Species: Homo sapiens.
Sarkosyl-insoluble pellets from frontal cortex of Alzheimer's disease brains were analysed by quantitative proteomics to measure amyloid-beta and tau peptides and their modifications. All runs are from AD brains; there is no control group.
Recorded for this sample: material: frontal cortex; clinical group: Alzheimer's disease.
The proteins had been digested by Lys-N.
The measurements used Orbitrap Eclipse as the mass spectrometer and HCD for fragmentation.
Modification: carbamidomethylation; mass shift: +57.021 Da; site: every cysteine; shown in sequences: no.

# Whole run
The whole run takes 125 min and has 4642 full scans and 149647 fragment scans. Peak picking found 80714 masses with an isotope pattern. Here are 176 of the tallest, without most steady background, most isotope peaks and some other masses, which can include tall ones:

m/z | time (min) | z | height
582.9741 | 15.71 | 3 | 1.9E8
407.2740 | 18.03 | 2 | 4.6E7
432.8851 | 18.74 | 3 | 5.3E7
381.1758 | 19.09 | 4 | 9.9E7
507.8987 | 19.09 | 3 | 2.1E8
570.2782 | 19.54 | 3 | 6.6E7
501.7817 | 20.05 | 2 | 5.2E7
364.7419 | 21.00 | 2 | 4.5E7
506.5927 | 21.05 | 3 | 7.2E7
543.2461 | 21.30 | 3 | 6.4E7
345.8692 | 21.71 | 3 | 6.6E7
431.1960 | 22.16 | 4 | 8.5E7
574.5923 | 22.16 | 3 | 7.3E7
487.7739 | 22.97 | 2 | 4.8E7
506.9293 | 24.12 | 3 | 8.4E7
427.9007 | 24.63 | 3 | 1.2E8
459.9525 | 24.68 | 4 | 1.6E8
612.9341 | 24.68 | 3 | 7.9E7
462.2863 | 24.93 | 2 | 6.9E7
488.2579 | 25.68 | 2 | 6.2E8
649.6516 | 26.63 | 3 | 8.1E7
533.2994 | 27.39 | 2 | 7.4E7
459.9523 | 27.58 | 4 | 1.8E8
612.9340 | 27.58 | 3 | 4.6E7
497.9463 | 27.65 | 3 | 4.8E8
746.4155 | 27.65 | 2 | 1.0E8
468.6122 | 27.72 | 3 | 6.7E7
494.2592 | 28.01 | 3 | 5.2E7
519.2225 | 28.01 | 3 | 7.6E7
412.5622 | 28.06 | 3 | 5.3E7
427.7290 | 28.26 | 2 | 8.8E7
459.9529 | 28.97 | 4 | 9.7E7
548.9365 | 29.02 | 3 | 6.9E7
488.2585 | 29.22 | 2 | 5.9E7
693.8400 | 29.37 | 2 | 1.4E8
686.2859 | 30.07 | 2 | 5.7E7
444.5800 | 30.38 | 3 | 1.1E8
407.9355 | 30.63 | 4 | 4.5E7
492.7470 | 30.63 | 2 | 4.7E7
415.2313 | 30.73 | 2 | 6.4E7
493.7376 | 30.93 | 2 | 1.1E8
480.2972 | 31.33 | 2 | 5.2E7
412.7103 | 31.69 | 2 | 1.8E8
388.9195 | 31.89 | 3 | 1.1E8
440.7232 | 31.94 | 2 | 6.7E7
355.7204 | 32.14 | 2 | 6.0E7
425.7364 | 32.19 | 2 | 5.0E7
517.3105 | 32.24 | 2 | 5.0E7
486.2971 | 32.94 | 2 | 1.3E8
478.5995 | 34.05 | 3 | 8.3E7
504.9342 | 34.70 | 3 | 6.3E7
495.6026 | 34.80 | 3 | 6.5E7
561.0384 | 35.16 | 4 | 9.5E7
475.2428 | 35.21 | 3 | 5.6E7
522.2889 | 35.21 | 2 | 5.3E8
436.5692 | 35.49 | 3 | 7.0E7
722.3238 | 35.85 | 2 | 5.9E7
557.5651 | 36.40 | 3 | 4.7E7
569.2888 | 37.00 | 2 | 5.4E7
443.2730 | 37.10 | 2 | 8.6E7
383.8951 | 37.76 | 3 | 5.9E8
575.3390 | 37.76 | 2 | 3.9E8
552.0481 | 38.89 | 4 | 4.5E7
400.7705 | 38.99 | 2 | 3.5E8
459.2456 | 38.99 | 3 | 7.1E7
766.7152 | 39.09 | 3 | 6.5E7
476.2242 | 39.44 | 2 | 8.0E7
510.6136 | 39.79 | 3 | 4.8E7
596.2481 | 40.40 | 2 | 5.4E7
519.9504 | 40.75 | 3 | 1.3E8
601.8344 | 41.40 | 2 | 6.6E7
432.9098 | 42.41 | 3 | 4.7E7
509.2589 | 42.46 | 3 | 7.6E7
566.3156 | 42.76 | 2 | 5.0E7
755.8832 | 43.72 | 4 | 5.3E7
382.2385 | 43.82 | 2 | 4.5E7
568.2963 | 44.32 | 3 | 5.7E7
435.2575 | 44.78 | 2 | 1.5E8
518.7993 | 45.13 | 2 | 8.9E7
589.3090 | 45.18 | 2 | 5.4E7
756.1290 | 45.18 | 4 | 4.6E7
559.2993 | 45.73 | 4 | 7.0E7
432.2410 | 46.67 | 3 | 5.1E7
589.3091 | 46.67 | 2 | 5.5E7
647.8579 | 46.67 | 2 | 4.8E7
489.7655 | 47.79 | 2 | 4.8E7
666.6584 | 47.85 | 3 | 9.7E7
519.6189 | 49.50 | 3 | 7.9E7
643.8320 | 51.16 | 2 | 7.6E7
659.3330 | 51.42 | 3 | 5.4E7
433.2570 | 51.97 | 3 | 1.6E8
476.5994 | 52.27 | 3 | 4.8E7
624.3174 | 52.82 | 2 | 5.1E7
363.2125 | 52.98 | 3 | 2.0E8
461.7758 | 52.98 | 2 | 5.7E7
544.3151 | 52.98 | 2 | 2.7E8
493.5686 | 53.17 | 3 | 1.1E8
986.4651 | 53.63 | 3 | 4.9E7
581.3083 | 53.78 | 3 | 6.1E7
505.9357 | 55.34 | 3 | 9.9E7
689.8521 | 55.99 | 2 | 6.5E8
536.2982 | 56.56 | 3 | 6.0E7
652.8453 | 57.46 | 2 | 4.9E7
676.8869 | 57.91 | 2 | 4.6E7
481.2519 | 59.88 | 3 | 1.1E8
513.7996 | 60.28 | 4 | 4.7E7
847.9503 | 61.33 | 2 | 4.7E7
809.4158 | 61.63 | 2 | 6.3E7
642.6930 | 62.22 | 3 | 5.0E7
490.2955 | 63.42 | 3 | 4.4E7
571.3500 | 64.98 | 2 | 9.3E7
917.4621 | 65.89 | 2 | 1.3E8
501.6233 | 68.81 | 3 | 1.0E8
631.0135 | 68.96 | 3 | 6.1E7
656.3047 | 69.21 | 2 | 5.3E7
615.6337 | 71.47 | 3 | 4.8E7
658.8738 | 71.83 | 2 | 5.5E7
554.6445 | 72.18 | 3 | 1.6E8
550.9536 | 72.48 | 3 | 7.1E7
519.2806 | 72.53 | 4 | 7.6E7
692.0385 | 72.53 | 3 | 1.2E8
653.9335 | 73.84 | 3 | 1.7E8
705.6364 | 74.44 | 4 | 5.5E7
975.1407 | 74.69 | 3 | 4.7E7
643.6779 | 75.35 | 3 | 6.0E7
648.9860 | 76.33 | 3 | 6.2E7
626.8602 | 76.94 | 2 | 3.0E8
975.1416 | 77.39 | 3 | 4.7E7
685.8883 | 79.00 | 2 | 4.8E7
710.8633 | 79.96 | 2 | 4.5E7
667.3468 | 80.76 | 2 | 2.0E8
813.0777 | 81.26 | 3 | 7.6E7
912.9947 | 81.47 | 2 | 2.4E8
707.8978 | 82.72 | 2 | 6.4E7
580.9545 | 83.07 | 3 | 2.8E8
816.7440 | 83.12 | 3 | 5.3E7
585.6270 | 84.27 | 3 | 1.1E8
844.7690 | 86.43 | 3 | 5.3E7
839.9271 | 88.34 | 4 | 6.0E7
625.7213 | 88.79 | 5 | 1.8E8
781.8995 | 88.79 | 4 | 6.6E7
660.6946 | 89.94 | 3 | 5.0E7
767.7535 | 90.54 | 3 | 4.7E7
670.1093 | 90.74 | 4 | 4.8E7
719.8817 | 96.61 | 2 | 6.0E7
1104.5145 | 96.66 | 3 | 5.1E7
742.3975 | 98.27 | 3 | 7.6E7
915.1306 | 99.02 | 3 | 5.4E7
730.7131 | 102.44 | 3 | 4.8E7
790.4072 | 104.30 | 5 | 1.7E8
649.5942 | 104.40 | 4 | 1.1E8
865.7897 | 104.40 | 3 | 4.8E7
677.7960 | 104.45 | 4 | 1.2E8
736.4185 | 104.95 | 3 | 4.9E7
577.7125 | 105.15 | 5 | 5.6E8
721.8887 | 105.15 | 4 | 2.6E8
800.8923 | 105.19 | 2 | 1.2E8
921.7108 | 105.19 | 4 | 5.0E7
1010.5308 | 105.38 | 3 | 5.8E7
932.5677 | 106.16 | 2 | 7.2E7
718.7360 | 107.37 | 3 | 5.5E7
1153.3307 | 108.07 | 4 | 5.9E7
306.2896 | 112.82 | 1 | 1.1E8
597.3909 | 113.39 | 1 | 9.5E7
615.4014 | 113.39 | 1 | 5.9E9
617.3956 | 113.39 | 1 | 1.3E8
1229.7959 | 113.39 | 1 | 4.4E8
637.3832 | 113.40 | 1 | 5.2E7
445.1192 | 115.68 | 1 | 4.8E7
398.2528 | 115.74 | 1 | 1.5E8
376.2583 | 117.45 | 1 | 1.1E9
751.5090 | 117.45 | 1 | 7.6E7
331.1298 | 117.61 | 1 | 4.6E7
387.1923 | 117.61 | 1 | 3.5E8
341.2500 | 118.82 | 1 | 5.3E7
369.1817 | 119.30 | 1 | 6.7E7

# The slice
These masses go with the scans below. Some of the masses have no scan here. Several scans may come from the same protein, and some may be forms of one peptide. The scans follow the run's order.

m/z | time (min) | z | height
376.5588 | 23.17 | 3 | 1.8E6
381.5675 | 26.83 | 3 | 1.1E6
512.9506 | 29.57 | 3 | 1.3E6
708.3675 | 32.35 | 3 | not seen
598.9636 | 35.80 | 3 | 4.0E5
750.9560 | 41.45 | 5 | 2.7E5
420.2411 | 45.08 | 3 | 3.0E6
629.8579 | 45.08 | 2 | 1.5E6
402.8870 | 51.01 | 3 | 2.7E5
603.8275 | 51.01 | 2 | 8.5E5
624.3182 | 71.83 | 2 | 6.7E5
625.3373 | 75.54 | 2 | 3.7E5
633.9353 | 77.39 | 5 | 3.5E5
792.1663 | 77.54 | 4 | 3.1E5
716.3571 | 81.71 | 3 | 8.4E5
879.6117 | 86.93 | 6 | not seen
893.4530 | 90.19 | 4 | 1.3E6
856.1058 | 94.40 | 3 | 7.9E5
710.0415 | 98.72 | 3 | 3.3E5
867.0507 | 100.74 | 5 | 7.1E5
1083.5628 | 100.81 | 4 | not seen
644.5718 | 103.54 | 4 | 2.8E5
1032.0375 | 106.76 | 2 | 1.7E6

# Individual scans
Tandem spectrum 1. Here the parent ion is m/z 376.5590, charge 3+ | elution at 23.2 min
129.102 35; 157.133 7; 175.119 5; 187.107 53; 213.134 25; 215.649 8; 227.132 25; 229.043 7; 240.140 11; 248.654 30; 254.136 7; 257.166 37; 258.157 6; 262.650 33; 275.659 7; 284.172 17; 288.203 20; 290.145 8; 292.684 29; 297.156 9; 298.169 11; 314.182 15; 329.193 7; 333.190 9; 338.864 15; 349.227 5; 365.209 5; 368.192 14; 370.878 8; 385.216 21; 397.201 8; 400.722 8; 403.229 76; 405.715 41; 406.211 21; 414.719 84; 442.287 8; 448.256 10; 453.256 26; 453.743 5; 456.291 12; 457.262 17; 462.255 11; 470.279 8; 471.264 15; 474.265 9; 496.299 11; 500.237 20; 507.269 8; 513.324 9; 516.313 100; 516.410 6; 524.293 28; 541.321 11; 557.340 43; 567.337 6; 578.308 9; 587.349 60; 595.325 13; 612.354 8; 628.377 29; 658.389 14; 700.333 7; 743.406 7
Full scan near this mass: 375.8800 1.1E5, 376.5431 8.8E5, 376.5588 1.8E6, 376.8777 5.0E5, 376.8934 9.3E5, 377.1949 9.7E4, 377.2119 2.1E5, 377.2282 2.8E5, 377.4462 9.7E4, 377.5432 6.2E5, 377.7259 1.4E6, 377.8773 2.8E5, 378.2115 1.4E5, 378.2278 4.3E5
Shortlist:
#1 KRGQAALDRL (99%)
Source protein: Large ribosomal subunit protein uL13 (RPL13A, P40429)
Peak identities: 516.313 [y4], 403.229 [y3], 587.349 [y5], 262.650 [b5-NH3 2+], 524.293 [b5-NH3], 453.256 [b4-NH3], 227.132 [b4-NH3 2+], 385.216 [y3-H2O], 288.203 [y2], 658.389 [y6], 595.325 [b6-NH3], 541.321 [b5], 298.169 [b6-NH3 2+], 513.324 [a5], 442.287 [a4], 470.279 [b4], 370.878 [precursor-NH3 3+], 612.354 [b6]

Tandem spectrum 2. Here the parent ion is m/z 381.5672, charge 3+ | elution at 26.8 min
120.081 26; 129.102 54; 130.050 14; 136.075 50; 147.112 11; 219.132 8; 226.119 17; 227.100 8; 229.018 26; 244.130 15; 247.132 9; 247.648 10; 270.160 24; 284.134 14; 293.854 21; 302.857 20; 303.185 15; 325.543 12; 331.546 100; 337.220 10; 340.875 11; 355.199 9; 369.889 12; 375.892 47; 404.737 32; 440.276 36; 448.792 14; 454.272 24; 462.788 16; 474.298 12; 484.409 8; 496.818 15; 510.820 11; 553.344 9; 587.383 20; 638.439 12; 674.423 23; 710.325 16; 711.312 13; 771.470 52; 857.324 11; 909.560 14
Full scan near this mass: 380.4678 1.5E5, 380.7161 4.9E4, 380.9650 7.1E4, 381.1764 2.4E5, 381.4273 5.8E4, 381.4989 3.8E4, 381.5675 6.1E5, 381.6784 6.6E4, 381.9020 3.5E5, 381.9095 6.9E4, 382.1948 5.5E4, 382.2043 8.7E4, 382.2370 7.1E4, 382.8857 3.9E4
Shortlist:
#1 KDKPSLRVIS (99%)
Source protein: Ribonuclease inhibitor (RNH1, P13489)
Peak identities: 771.470 [y7], 375.892 [precursor-NH3 3+], 404.737 [b7-NH3 2+], 454.272 [b8-NH3 2+], 674.423 [y6], 587.383 [y5], 226.119 [b2-H2O], 462.788 [b8 2+], 244.130 [b2], 474.298 [y4], 510.820 [b9-NH3 2+], 553.344 [int PSLRV], 355.199 [b3-NH3], 219.132 [y2], 227.100 [b2-NH3]

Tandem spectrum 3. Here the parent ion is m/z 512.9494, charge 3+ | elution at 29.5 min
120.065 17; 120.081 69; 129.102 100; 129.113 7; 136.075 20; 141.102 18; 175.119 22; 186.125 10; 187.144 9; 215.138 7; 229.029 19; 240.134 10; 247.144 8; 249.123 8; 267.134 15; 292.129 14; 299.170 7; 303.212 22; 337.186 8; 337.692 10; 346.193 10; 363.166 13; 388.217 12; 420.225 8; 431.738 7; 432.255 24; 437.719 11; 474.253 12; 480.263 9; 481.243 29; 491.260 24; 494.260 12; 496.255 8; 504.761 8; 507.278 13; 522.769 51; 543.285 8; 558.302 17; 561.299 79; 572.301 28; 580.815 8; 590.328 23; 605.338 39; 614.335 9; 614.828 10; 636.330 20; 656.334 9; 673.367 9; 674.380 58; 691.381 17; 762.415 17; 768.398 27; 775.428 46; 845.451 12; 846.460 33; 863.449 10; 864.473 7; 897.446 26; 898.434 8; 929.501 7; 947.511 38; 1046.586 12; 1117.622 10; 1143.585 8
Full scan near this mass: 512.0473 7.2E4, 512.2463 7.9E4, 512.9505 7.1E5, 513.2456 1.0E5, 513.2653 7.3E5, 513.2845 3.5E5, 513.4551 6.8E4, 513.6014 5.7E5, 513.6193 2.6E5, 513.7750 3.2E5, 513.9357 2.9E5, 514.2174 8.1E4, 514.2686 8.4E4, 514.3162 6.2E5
Shortlist:
#1 KYQAVTATLEEKR (99%)
Source protein: Large ribosomal subunit protein uL13 (RPL13A, P40429) (or a close relative)
Peak identities: 561.299 [y4], 674.380 [y5], 775.428 [y6], 947.511 [y8], 846.460 [y7], 491.260 [b4], 432.255 [y3], 590.328 [b5], 175.119 [y1], 303.212 [y2], 136.075 [Imm-Y], 762.415 [b7], 691.381 [b6], 292.129 [int YQ], 363.166 [int YQA], 507.278 [precursor-NH3 3+], 474.253 [y8 2+], 845.451 [b8-H2O], 1046.586 [y9], 388.217 [y6 2+], 863.449 [b8], 337.692 [y5 2+], 1117.622 [y10], 614.828 [y11-NH3 2+], 346.193 [b6 2+], 673.367 [b6-H2O], 187.144 [int TL-CO], 480.263 [b9-NH3 2+], 614.335 [y11-H2O 2+], 543.285 [y4-H2O], 420.225 [b3], 337.186 [b6-H2O 2+], 299.170 [int QAV], 929.501 [y8-H2O], 129.113 [Imm-R], 215.138 [int TL]

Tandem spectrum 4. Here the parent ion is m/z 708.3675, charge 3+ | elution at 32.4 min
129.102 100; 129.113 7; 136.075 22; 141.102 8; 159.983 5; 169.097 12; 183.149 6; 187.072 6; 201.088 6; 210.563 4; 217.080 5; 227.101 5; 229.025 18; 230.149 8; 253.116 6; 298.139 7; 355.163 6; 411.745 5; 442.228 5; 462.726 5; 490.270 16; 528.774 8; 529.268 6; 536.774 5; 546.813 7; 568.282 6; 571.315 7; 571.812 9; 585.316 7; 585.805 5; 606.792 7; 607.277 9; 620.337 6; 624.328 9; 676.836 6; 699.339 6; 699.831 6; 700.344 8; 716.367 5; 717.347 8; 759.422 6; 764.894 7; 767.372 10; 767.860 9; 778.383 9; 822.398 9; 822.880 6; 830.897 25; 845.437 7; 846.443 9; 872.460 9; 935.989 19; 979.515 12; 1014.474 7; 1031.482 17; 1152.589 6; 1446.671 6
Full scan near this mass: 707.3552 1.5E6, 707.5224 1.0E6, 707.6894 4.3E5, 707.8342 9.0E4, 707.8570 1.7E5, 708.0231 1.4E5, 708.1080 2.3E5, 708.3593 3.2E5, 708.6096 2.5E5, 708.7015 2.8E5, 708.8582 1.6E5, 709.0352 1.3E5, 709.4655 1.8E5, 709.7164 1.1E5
Shortlist:
#1 KTVKHGAGAEISTVHPEQYA (90%)
Source protein: Phosphatidylinositol 5-phosphate 4-kinase type-2 gamma (PIP4K2C, Q8TBX8)
Peak identities: 136.075 [Imm-Y], 935.989 [b18 2+], 1031.482 [y9], 490.270 [b10 2+], 979.515 [b10], 607.277 [y5], 230.149 [b2], 546.813 [b11 2+], 253.116 [y2], 355.163 [int PEQ]

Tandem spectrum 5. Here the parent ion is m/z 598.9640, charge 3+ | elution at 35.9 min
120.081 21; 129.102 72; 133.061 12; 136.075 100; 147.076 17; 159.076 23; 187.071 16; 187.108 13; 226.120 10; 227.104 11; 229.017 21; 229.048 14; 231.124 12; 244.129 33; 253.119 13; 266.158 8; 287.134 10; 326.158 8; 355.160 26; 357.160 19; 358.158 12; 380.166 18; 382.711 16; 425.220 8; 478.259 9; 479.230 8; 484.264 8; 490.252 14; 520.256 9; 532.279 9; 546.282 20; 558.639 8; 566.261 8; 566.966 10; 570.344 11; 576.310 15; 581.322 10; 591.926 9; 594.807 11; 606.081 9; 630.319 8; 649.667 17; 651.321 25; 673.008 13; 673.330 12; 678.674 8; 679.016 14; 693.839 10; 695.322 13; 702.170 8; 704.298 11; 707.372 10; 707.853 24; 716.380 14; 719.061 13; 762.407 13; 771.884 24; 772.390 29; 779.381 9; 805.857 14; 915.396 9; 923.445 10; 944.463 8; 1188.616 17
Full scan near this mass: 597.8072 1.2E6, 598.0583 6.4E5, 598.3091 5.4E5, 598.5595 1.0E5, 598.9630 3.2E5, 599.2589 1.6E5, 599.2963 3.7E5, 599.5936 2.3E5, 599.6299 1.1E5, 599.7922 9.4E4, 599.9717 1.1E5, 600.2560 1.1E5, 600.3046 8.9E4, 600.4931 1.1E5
Compared with scan 4, the neutral mass is about 328.21 Da lighter. Recurring here: that scan's y2. Shifted by that mass, divided by the ion's charge: scan 4's b10 2+ to 326.158 (b7 2+ here), b11 2+ to 382.711 (b8 2+ here), b18 2+ to 771.884 (b15 2+ here).
Shortlist:
#1 KHGAGAEISTVHPEQYA (99%)
Source protein: Phosphatidylinositol 5-phosphate 4-kinase type-2 gamma (PIP4K2C, Q8TBX8)
Peak identities: 136.075 [Imm-Y], 772.390 [b15 2+ iso1], 355.160 [int PEQ], 651.321 [b7], 771.884 [b15 2+], 707.853 [b14 2+], 1188.616 [b12], 382.711 [b8 2+], 253.119 [y2], 594.807 [b12 2+], 226.120 [b5 2+], 266.158 [b2], 944.463 [y8], 326.158 [b7 2+]

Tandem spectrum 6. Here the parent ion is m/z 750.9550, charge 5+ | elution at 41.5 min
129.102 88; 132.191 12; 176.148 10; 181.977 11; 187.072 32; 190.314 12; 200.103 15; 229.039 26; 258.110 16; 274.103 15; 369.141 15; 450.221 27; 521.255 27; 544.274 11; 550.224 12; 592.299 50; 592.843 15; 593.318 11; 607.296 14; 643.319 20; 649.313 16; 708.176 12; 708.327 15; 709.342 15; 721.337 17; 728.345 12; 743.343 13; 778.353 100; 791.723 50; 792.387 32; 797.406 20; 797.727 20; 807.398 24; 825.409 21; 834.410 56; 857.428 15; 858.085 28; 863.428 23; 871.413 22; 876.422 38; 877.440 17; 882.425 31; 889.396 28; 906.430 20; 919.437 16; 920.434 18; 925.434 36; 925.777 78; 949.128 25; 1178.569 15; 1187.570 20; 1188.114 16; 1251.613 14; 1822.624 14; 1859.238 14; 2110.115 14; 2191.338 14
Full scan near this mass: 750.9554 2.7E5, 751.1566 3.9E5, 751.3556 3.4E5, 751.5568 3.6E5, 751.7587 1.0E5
Shortlist:
#1 KLAGLDINKTEGEEDAQRSSTEQSGEAQGEAAKSES (90%)
Source protein: cAMP-dependent protein kinase inhibitor alpha (PKIA, P61925)
Peak identities: 778.353 [y8], 834.410 [b23 3+], 592.299 [y6], 791.723 [b22 3+], 925.434 [b26 3+], 882.425 [b25 3+], 889.396 [y9-NH3], 521.255 [y5], 450.221 [y4], 949.128 [b27 3+], 807.398 [b15 2+], 863.428 [b24 3+], 906.430 [y9], 721.337 [y7], 258.110 [int GEA], 1178.569 [b22-NH3 2+], 274.103 [int SGE]

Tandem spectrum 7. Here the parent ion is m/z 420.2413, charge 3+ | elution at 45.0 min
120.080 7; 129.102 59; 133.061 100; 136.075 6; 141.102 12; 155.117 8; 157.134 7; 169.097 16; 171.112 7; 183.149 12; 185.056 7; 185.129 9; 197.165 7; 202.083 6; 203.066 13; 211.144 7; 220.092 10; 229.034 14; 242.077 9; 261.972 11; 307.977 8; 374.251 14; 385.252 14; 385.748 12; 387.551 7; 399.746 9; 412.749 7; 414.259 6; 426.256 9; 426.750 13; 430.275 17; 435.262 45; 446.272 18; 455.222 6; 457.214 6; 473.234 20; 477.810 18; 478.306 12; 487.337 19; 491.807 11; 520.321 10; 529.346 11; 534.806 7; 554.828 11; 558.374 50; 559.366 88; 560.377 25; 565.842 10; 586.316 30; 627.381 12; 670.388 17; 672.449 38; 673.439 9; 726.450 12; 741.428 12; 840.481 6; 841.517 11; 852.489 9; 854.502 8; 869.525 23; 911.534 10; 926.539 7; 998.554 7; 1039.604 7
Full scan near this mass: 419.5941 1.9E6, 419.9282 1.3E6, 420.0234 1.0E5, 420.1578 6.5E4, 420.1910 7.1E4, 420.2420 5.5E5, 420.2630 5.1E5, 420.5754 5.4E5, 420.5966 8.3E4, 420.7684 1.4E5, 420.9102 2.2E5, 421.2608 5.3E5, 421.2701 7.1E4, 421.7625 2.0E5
Shortlist:
#1 KASLRELALGSN (90%)
Source protein: Ribonuclease inhibitor (RNH1, P13489)
Peak identities: 133.061 [y1], 435.262 [b8 2+], 869.525 [b8], 426.750 [b8-NH3 2+], 203.066 [y2-NH3], 554.828 [b11-H2O 2+], 491.807 [b9 2+], 520.321 [b10 2+], 220.092 [y2], 852.489 [b8-NH3], 426.256 [b8-H2O 2+], 399.746 [b7 2+], 202.083 [y2-H2O]
Probably co-isolated: KSAADIIALARK (3+, m/z 419.59): 374.251 [y3], 473.234 [b5], 487.337 [y4], 558.374 [y5]

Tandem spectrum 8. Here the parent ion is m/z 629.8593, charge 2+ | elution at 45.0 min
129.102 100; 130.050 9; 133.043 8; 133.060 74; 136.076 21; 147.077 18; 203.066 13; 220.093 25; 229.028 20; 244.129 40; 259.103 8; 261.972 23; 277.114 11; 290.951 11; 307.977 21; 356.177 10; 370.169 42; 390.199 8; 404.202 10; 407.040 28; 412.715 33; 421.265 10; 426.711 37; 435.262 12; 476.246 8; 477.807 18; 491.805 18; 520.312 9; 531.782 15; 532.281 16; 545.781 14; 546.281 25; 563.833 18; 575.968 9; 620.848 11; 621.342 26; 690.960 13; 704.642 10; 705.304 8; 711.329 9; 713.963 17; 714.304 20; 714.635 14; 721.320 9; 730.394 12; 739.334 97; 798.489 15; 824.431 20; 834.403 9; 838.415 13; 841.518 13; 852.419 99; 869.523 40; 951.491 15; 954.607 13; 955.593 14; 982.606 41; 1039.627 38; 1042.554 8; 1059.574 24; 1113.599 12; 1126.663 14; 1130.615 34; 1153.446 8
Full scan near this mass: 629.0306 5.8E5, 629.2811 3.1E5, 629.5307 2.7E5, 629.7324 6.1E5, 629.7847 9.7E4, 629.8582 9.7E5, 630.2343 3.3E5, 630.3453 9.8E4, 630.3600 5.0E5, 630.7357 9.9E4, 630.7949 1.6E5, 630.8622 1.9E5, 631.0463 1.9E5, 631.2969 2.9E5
Same neutral mass as scan 7, in a different charge state and at about the same time. The peaks in common include that scan's b8, b8 2+, b9 2+, b10 2+, y1 and y2.
Shortlist:
#1 KASLRELALGSN (99%)
Source protein: Ribonuclease inhibitor (RNH1, P13489)
Peak identities: 133.060 [y1], 982.606 [b9], 869.523 [b8], 1039.627 [b10], 1130.615 [y11], 621.342 [precursor-NH3 2+], 220.093 [y2], 1059.574 [y10], 491.805 [b9 2+], 563.833 [b11 2+], 798.489 [b7], 1126.663 [b11], 203.066 [y2-NH3], 954.607 [a9], 1113.599 [y11-NH3], 435.262 [b8 2+], 620.848 [precursor-H2O 2+], 277.114 [y3], 520.312 [b10 2+], 259.103 [y3-H2O], 390.199 [y4], 1042.554 [y10-NH3]

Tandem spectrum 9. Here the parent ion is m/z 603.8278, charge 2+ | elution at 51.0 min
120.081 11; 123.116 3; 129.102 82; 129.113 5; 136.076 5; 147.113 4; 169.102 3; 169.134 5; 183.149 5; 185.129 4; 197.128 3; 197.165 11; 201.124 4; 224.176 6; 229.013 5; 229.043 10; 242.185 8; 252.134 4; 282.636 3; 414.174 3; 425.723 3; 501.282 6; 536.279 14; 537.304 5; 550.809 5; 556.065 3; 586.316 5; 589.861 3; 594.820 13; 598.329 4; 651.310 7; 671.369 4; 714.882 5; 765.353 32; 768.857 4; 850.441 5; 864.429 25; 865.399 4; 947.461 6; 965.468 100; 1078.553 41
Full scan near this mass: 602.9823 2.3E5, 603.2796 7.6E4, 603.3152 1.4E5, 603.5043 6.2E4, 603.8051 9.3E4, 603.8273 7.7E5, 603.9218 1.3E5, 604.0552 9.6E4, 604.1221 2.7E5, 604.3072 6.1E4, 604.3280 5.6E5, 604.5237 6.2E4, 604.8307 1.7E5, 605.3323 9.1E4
Shortlist:
#1 KLTVNDFVRD (99%)
Source protein: Electrogenic aspartate/glutamate antiporter SLC25A12, mitochondrial (SLC25A12, O75746) (or a close relative)
Peak identities: 965.468 [y8], 1078.553 [y9], 765.353 [y6], 864.429 [y7], 536.279 [y4], 594.820 [precursor-H2O 2+], 120.081 [Imm-F], 242.185 [b2], 651.310 [y5], 224.176 [b2-H2O], 947.461 [y8-H2O], 129.113 [Imm-R], 537.304 [b9 2+], 201.124 [int TV], 671.369 [b6]

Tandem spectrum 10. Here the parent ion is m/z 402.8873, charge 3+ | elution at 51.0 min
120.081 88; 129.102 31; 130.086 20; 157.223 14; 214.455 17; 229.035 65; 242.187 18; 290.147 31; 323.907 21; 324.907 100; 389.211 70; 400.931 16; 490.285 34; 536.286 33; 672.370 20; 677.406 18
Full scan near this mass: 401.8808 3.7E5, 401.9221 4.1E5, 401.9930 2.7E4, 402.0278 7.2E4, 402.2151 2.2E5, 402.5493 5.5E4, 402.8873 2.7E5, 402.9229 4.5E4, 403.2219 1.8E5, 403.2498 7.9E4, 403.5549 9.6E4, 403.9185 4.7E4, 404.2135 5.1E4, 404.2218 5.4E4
Shortlist:
#1 KLTVNDFVRD (90%)
Source protein: Electrogenic aspartate/glutamate antiporter SLC25A12, mitochondrial (SLC25A12, O75746) (or a close relative)
Peak identities: 120.081 [Imm-F], 389.211 [y3], 536.286 [y4], 290.147 [y2], 242.187 [b2]

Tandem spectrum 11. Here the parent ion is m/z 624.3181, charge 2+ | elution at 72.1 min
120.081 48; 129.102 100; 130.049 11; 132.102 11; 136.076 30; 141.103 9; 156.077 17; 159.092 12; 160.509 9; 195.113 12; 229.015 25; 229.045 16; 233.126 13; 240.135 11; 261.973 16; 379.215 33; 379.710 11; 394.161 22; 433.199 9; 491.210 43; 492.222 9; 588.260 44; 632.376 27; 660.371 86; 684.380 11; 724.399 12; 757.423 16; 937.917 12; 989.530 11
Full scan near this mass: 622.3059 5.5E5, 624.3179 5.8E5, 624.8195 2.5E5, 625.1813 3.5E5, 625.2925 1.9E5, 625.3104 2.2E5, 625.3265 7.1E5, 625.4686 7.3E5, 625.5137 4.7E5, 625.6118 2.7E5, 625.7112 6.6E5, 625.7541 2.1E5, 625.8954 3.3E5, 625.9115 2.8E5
Shortlist:
#1 KVFDGIPPPYD (90%)
Source protein: Large ribosomal subunit protein uL13 (RPL13A, P40429) (or a close relative)
Peak identities: 660.371 [b6], 120.081 [Imm-F], 588.260 [y5], 491.210 [y4], 379.215 [b7 2+], 136.076 [Imm-Y], 632.376 [a6], 394.161 [y3], 757.423 [b7], 195.113 [int PP]

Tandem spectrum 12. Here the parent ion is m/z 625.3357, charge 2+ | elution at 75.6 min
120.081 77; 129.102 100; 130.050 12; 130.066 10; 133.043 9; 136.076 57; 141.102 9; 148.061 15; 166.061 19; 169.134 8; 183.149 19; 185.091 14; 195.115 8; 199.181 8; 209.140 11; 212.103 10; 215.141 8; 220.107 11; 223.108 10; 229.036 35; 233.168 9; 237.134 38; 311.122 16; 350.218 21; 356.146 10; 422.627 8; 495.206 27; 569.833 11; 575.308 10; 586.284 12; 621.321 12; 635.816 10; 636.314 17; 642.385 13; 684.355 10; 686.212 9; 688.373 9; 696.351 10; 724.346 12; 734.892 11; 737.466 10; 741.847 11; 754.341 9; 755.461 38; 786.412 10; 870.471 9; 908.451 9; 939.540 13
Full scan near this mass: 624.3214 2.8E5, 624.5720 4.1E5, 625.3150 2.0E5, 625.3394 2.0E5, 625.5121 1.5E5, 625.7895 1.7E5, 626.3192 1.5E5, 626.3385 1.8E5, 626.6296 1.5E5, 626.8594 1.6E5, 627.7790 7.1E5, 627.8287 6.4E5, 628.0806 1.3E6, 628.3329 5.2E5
Shortlist:
#1 KDATLLLPSYE (90%)
Source protein: Probable E3 ubiquitin-protein ligase DTX3 (DTX3, Q8N9I9)
Peak identities: 136.076 [Imm-Y], 755.461 [b7], 495.206 [y4], 311.122 [y2], 148.061 [y1], 939.540 [b9], 642.385 [b6], 130.050 [y1-H2O], 737.466 [b7-H2O]

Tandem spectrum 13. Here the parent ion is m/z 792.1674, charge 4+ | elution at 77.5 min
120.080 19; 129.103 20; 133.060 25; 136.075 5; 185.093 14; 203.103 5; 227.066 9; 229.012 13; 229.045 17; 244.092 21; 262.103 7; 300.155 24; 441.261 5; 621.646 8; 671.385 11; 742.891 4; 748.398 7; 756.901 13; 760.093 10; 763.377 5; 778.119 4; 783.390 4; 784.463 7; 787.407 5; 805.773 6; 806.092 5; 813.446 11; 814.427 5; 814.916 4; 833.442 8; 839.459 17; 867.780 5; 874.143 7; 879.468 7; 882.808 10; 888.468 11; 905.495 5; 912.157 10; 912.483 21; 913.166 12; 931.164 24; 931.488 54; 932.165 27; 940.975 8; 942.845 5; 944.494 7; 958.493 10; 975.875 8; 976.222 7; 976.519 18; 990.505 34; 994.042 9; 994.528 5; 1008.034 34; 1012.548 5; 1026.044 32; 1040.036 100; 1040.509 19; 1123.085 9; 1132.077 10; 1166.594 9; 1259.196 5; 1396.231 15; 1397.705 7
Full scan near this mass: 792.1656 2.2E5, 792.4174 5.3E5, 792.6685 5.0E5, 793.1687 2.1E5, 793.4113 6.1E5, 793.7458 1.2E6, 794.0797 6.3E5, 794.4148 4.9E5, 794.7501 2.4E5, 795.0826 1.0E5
Shortlist:
#1 KSRIADLPPANPDHIGGYRLATATFAGIEN (90%)
Source protein: Electrogenic aspartate/glutamate antiporter SLC25A12, mitochondrial (SLC25A12, O75746)
Peak identities: 133.060 [y1], 931.164 [b27 3+], 300.155 [int IAD], 912.483 [b26 3+ iso1], 244.092 [y2-H2O], 120.080 [Imm-F], 839.459 [b24 3+], 1396.231 [b27 2+], 756.901 [b14 2+], 671.385 [b6], 888.468 [b25 3+], 813.446 [b15 2+], 912.157 [b26 3+], 833.442 [b16-NH3 2+], 748.398 [b21 3+], 262.103 [y2], 784.463 [b7], 1397.705 [y27 2+], 805.773 [b23 3+], 136.075 [Imm-Y], 441.261 [b8 2+]

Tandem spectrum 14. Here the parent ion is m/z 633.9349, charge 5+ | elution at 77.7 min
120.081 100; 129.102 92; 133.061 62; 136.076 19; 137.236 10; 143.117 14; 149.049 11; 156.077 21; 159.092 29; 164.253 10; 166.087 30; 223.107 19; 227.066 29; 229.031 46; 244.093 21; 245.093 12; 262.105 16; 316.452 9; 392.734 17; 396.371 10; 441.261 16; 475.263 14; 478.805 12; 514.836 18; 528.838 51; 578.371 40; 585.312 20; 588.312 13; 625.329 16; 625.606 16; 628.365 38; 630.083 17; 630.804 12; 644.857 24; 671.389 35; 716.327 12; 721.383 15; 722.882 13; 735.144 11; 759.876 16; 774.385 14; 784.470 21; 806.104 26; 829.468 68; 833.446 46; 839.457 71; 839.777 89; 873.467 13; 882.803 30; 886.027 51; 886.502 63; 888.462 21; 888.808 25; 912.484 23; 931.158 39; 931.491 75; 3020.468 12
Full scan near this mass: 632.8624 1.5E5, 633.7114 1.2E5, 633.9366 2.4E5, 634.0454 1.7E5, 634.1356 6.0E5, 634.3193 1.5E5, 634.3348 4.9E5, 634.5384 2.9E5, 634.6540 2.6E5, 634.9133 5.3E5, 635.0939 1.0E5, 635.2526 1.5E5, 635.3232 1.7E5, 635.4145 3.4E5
The same neutral mass as scan 13, at another charge and at about the same time. The peaks in common include scan 13's b6, b7, b8 2+, b24 3+, b25 3+, b27 3+, y1 and y2.
Shortlist:
#1 KSRIADLPPANPDHIGGYRLATATFAGIEN (90%)
Source protein: Electrogenic aspartate/glutamate antiporter SLC25A12, mitochondrial (SLC25A12, O75746)
Peak identities: 120.081 [Imm-F], 931.491 [b27 3+ iso1], 839.457 [b24 3+], 133.061 [y1], 833.446 [b16-NH3 2+], 931.158 [b27 3+], 671.389 [b6], 244.093 [y2-H2O], 888.462 [b25 3+], 784.470 [b7], 136.076 [Imm-Y], 392.734 [b7 2+], 441.261 [b8 2+], 262.105 [y2], 3020.468 [y29-NH3]

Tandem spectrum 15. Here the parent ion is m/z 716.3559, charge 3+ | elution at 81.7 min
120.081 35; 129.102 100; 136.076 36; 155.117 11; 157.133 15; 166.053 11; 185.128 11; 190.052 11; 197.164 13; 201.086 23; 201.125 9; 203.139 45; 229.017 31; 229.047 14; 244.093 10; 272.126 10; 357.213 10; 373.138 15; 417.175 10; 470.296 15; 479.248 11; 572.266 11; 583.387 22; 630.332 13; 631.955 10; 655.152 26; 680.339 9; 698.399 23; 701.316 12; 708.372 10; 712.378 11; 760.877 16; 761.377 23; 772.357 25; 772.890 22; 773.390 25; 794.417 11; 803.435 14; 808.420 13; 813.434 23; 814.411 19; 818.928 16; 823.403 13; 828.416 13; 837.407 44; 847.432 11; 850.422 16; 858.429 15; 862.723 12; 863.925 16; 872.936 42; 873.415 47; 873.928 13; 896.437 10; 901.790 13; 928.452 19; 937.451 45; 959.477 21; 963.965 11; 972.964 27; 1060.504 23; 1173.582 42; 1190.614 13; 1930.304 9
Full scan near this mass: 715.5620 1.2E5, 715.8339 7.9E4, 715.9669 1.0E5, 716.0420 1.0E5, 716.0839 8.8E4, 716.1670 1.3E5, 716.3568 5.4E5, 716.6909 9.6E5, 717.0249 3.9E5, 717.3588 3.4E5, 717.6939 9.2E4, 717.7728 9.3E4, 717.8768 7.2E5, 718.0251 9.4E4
Shortlist:
#1 KIDLLDDSCIKNEEAEALA (99%)
Source protein: Ras-related protein Rab-23 (RAB23, Q9ULC3)
Peak identities: 937.451 [b16 2+], 203.139 [y2], 837.407 [b14 2+], 872.936 [b15 2+], 1173.582 [b10], 972.964 [b17 2+], 773.390 [b13 2+ iso1], 813.434 [b7], 1060.504 [b9], 698.399 [b6], 772.890 [b13 2+], 583.387 [b5], 928.452 [b16-H2O 2+], 863.925 [b15-H2O 2+], 470.296 [b4], 373.138 [int NEE], 828.416 [b14-H2O 2+], 963.965 [b17-H2O 2+], 185.128 [y2-H2O], 357.213 [b3], 708.372 [b12 2+], 272.126 [int AEA]

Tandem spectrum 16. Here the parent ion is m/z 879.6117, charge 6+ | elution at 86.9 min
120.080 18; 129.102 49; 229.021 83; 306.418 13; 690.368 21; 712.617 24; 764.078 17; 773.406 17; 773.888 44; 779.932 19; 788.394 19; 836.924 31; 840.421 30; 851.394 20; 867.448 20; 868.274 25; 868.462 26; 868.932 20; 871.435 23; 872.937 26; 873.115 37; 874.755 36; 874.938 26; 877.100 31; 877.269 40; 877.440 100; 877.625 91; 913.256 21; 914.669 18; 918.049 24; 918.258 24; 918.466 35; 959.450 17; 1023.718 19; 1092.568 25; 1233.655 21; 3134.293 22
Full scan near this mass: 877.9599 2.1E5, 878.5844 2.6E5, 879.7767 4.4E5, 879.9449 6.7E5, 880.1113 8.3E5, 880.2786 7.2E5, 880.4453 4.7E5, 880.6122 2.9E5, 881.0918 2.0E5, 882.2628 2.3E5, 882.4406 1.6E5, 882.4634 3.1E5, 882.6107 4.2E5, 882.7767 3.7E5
Shortlist: none found

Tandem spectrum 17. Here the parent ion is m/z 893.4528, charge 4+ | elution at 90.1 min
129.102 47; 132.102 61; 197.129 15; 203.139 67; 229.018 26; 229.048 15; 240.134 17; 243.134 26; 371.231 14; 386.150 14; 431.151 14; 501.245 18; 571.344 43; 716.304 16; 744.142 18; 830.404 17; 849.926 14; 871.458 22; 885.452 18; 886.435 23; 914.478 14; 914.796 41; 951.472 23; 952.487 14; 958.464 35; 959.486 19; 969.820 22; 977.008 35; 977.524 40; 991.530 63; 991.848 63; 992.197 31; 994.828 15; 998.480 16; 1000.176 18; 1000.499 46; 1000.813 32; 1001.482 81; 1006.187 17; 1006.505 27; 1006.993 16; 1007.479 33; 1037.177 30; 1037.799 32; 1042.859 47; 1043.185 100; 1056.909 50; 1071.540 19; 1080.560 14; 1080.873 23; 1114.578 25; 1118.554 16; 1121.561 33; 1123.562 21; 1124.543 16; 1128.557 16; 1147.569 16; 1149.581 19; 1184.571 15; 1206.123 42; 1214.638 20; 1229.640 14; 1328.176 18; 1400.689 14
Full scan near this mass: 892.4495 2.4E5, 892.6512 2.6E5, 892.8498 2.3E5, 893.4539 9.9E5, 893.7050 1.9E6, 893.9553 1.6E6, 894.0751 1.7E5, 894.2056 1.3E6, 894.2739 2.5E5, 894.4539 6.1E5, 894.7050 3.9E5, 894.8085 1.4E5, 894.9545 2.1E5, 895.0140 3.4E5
Shortlist:
#1 KELTVSNNDINEAGVRVLCQGLKDSPCQLEAL (90%)
Source protein: Ribonuclease inhibitor (RNH1, P13489)
Peak identities: 1043.185 [b28 3+ iso1], 1001.482 [b9], 203.139 [y2], 132.102 [y1], 1042.859 [b28 3+], 571.344 [b5], 1206.123 [b22 2+], 977.008 [b18 2+], 1000.813 [y27 3+], 1114.578 [b10], 1123.562 [b30 3+], 1149.581 [b21 2+], 885.452 [b24 3+], 1000.176 [b27 3+], 501.245 [b9 2+], 240.134 [b2-H2O], 830.404 [y7], 386.150 [int PCQ], 431.151 [int SNND], 1080.560 [b29 3+], 371.231 [b3], 914.478 [b25 3+]

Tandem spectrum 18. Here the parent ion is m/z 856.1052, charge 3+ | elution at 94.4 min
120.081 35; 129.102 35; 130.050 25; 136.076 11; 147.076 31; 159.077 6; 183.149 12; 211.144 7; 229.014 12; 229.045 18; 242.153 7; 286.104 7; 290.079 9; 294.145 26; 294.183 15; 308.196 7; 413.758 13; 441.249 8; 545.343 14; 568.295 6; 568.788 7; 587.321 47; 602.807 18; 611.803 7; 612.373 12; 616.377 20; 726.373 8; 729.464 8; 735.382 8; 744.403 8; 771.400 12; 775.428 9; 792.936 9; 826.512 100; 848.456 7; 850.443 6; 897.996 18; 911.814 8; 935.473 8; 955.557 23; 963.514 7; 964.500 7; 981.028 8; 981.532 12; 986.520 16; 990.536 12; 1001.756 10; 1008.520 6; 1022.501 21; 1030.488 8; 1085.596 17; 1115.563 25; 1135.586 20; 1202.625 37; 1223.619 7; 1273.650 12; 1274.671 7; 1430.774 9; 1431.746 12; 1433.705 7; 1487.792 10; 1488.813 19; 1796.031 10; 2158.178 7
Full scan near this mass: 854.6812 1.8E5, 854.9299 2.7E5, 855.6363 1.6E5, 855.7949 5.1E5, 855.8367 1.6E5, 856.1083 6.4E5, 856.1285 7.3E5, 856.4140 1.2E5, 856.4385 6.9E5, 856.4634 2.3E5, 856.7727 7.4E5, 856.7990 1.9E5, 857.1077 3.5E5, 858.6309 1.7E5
Shortlist:
#1 KLQLEYCSLSAASCEPLASVLRA (99%)
Source protein: Ribonuclease inhibitor (RNH1, P13489)
Peak identities: 826.512 [y8], 1202.625 [y11], 955.557 [y9], 1022.501 [b8], 616.377 [y6], 1135.586 [b9], 602.807 [b10-H2O 2+], 545.343 [y5], 413.758 [y8 2+], 1431.746 [y14], 612.373 [b5], 1273.650 [y12], 136.076 [Imm-Y], 775.428 [b6], 729.464 [y7], 726.373 [b13 2+], 935.473 [b7], 1433.705 [b13-H2O], 611.803 [b10 2+], 850.443 [precursor-NH3 3+], 568.295 [b9 2+]
Probably co-isolated: KVSVTAREDVPTFGPPLPSPPVFQ (3+, m/z 855.80): 147.076 [y1], 294.145 [y2], 587.321 [y5], 771.400 [y7], 1085.596 [b10], 1430.774 [b13], 1487.792 [b14]

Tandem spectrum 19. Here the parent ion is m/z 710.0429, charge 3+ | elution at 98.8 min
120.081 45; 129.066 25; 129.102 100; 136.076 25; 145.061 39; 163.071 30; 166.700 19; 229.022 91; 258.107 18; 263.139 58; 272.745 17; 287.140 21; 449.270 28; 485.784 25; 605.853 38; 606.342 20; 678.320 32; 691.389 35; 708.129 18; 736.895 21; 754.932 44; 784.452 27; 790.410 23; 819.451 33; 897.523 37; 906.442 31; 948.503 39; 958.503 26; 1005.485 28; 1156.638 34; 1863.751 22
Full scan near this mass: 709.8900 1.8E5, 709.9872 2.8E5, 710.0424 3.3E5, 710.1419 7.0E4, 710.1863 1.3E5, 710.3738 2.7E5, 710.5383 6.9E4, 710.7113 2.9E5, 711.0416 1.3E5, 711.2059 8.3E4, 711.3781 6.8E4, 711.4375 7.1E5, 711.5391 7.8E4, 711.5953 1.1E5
Shortlist:
#1 KRTPMGLLLEALGQEQEAGS (90%)
Source protein: PRA1 family protein 2 (PRAF2, O60831)
Peak identities: 754.932 [b14 2+], 145.061 [y2-H2O], 605.853 [b11 2+], 897.523 [b8], 819.451 [b15 2+], 163.071 [y2], 449.270 [b8 2+], 784.452 [b7], 258.107 [int EAG]

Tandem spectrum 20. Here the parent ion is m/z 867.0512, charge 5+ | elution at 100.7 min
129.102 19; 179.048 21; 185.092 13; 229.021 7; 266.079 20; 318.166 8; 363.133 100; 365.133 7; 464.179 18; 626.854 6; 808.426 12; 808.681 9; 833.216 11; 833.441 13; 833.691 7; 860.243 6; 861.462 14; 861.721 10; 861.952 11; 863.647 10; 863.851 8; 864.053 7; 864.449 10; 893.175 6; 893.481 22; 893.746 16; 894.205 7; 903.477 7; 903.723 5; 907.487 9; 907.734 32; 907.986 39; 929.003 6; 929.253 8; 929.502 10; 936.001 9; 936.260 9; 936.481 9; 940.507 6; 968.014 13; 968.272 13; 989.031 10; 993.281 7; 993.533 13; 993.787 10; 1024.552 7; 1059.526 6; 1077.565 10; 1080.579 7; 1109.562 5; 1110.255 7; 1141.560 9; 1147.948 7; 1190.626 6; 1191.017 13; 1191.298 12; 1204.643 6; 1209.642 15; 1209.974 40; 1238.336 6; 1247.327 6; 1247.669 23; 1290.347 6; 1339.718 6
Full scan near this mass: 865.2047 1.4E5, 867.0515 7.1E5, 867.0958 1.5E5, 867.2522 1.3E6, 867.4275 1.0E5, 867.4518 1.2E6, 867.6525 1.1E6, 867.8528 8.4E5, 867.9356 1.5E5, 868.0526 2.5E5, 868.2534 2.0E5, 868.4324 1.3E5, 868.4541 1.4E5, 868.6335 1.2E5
Shortlist:
#1 KDISSALRVNPALAELNLRSNELGDVGVHCVLQGLQTPSC (90%)
Source protein: Ribonuclease inhibitor (RNH1, P13489)
Peak identities: 363.133 [y3], 1209.974 [b34 3+ iso1], 1247.669 [b35 3+ iso1], 179.048 [y1], 266.079 [y2], 464.179 [y4], 1209.642 [b34 3+], 863.647 [precursor-NH3 5+], 863.851 [precursor-NH3 5+ iso1], 864.053 [precursor-NH3 5+ iso2], 1147.948 [b32 3+], 1110.255 [b31 3+], 1190.626 [b33 3+], 1247.327 [b35 3+], 626.854 [b12 2+]

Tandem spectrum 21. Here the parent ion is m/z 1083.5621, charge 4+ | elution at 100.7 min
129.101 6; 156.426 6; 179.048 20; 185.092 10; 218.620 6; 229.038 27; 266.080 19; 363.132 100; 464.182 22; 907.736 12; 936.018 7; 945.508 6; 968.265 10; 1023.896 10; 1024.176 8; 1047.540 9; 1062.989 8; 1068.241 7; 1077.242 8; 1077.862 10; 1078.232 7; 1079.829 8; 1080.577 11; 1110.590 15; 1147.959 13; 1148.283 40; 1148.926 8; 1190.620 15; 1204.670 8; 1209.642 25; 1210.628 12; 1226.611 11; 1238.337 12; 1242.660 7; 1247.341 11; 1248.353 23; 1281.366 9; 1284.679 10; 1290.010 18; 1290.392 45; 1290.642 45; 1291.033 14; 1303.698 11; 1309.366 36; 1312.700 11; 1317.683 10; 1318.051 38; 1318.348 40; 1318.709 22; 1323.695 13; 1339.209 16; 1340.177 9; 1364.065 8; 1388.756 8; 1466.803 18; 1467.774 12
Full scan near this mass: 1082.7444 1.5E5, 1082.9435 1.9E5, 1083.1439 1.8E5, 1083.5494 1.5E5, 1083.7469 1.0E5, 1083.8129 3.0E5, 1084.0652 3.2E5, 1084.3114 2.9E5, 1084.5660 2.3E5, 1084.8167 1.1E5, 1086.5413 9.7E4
Same neutral mass as scan 20, in a different charge state and at about the same time. Shared peaks include that scan's b32 3+, b33 3+, b34 3+, b35 3+, y1, y2, y3 and y4.
Shortlist:
#1 KDISSALRVNPALAELNLRSNELGDVGVHCVLQGLQTPSC (90%)
Source protein: Ribonuclease inhibitor (RNH1, P13489)
Peak identities: 363.132 [y3], 1209.642 [b34 3+], 464.182 [y4], 179.048 [y1], 266.080 [y2], 1466.803 [b28 2+], 1290.010 [b36 3+], 1339.209 [b25 2+], 1190.620 [b33 3+], 1147.959 [b32 3+], 1323.695 [b37 3+], 1247.341 [b35 3+], 1023.896 [b29 3+], 1077.242 [b30 3+], 1388.756 [b26 2+]

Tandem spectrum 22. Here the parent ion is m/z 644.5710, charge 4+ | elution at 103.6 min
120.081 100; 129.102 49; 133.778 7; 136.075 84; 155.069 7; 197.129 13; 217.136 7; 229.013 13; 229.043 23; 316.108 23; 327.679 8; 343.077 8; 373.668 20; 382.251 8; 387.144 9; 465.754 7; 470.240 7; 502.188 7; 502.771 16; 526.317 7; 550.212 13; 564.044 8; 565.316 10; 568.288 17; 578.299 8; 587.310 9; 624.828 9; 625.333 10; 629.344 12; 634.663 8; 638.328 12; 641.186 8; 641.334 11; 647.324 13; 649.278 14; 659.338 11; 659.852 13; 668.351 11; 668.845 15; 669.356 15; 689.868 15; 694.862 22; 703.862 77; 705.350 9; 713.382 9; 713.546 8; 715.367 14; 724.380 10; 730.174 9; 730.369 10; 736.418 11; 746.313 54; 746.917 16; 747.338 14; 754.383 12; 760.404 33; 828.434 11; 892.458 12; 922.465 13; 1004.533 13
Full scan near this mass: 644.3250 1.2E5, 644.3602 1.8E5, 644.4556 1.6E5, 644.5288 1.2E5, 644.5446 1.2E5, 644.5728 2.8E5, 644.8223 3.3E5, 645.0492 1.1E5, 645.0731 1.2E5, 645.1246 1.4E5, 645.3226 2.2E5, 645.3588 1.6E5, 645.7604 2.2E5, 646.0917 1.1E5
Shortlist:
#1 KACFLRDIPFSAIYFPVYAHC (99%)
Source protein: Electrogenic aspartate/glutamate antiporter SLC25A12, mitochondrial (SLC25A12, O75746)
Peak identities: 120.081 [Imm-F], 136.075 [Imm-Y], 703.862 [b12 2+], 760.404 [b13 2+], 316.108 [y2], 694.862 [b12-H2O 2+], 373.668 [y6 2+], 568.288 [int PVYAH], 502.771 [b8 2+], 649.278 [y5], 1004.533 [b8], 550.212 [y4], 197.129 [int PV], 668.351 [b11 2+], 659.338 [b11-H2O 2+], 625.333 [b10 2+ iso1], 730.369 [b18 3+], 624.828 [b10 2+], 387.144 [y3]

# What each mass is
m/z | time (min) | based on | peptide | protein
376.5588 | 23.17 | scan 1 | KRGQAALDRL | RPL13A
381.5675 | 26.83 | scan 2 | KDKPSLRVIS | RNH1
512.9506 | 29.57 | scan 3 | KYQAVTATLEEKR | RPL13A (or a close relative)
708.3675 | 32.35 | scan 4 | KTVKHGAGAEISTVHPEQYA | PIP4K2C
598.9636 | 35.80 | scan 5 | KHGAGAEISTVHPEQYA | PIP4K2C
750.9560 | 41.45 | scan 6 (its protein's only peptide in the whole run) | KLAGLDINKTEGEEDAQRSSTEQSGEAQGEAAKSES | PKIA (rests on one peptide)
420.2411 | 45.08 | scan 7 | KASLRELALGSN | RNH1
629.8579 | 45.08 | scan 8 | KASLRELALGSN | RNH1
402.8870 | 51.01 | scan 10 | KLTVNDFVRD | SLC25A12 (or a close relative)
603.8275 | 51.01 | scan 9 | KLTVNDFVRD | SLC25A12 (or a close relative)
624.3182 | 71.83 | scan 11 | KVFDGIPPPYD | RPL13A (or a close relative)
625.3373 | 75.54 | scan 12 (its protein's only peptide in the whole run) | KDATLLLPSYE | DTX3 (rests on one peptide)
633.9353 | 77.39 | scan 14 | KSRIADLPPANPDHIGGYRLATATFAGIEN | SLC25A12
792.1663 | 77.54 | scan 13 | KSRIADLPPANPDHIGGYRLATATFAGIEN | SLC25A12
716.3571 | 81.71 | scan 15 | KIDLLDDSCIKNEEAEALA | RAB23
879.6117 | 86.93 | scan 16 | unknown | -
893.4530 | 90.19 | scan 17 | KELTVSNNDINEAGVRVLCQGLKDSPCQLEAL | RNH1
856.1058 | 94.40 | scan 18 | KLQLEYCSLSAASCEPLASVLRA | RNH1
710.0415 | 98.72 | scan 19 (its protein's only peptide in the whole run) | KRTPMGLLLEALGQEQEAGS | PRAF2 (rests on one peptide)
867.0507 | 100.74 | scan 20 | KDISSALRVNPALAELNLRSNELGDVGVHCVLQGLQTPSC | RNH1
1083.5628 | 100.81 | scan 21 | KDISSALRVNPALAELNLRSNELGDVGVHCVLQGLQTPSC | RNH1
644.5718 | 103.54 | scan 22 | KACFLRDIPFSAIYFPVYAHC | SLC25A12
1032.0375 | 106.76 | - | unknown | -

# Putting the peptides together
- Scans 1, 3 and 11: 3 peptides of Large ribosomal subunit protein uL13 (RPL13A, P40429). These scans cover residues 93-113 and 148-160 of its 203 residues. 2 of the peptides could also come from a close relative.
- Scans 2, 7, 8, 17, 18, 20 and 21: 5 peptides of Ribonuclease inhibitor (RNH1, P13489). These scans cover residues 46-85, 146-168, 173-204, 226-237 and 452-461 of its 461 residues.
- Scans 4 and 5: 2 peptides of Phosphatidylinositol 5-phosphate 4-kinase type-2 gamma (PIP4K2C, Q8TBX8). These scans cover residues 390-409 of its 421 residues.
- Scans 9, 10, 13, 14 and 22: 3 peptides of Electrogenic aspartate/glutamate antiporter SLC25A12, mitochondrial (SLC25A12, O75746). These scans cover residues 406-415, 485-505 and 622-651 of its 678 residues. 1 of the peptides could also come from a close relative.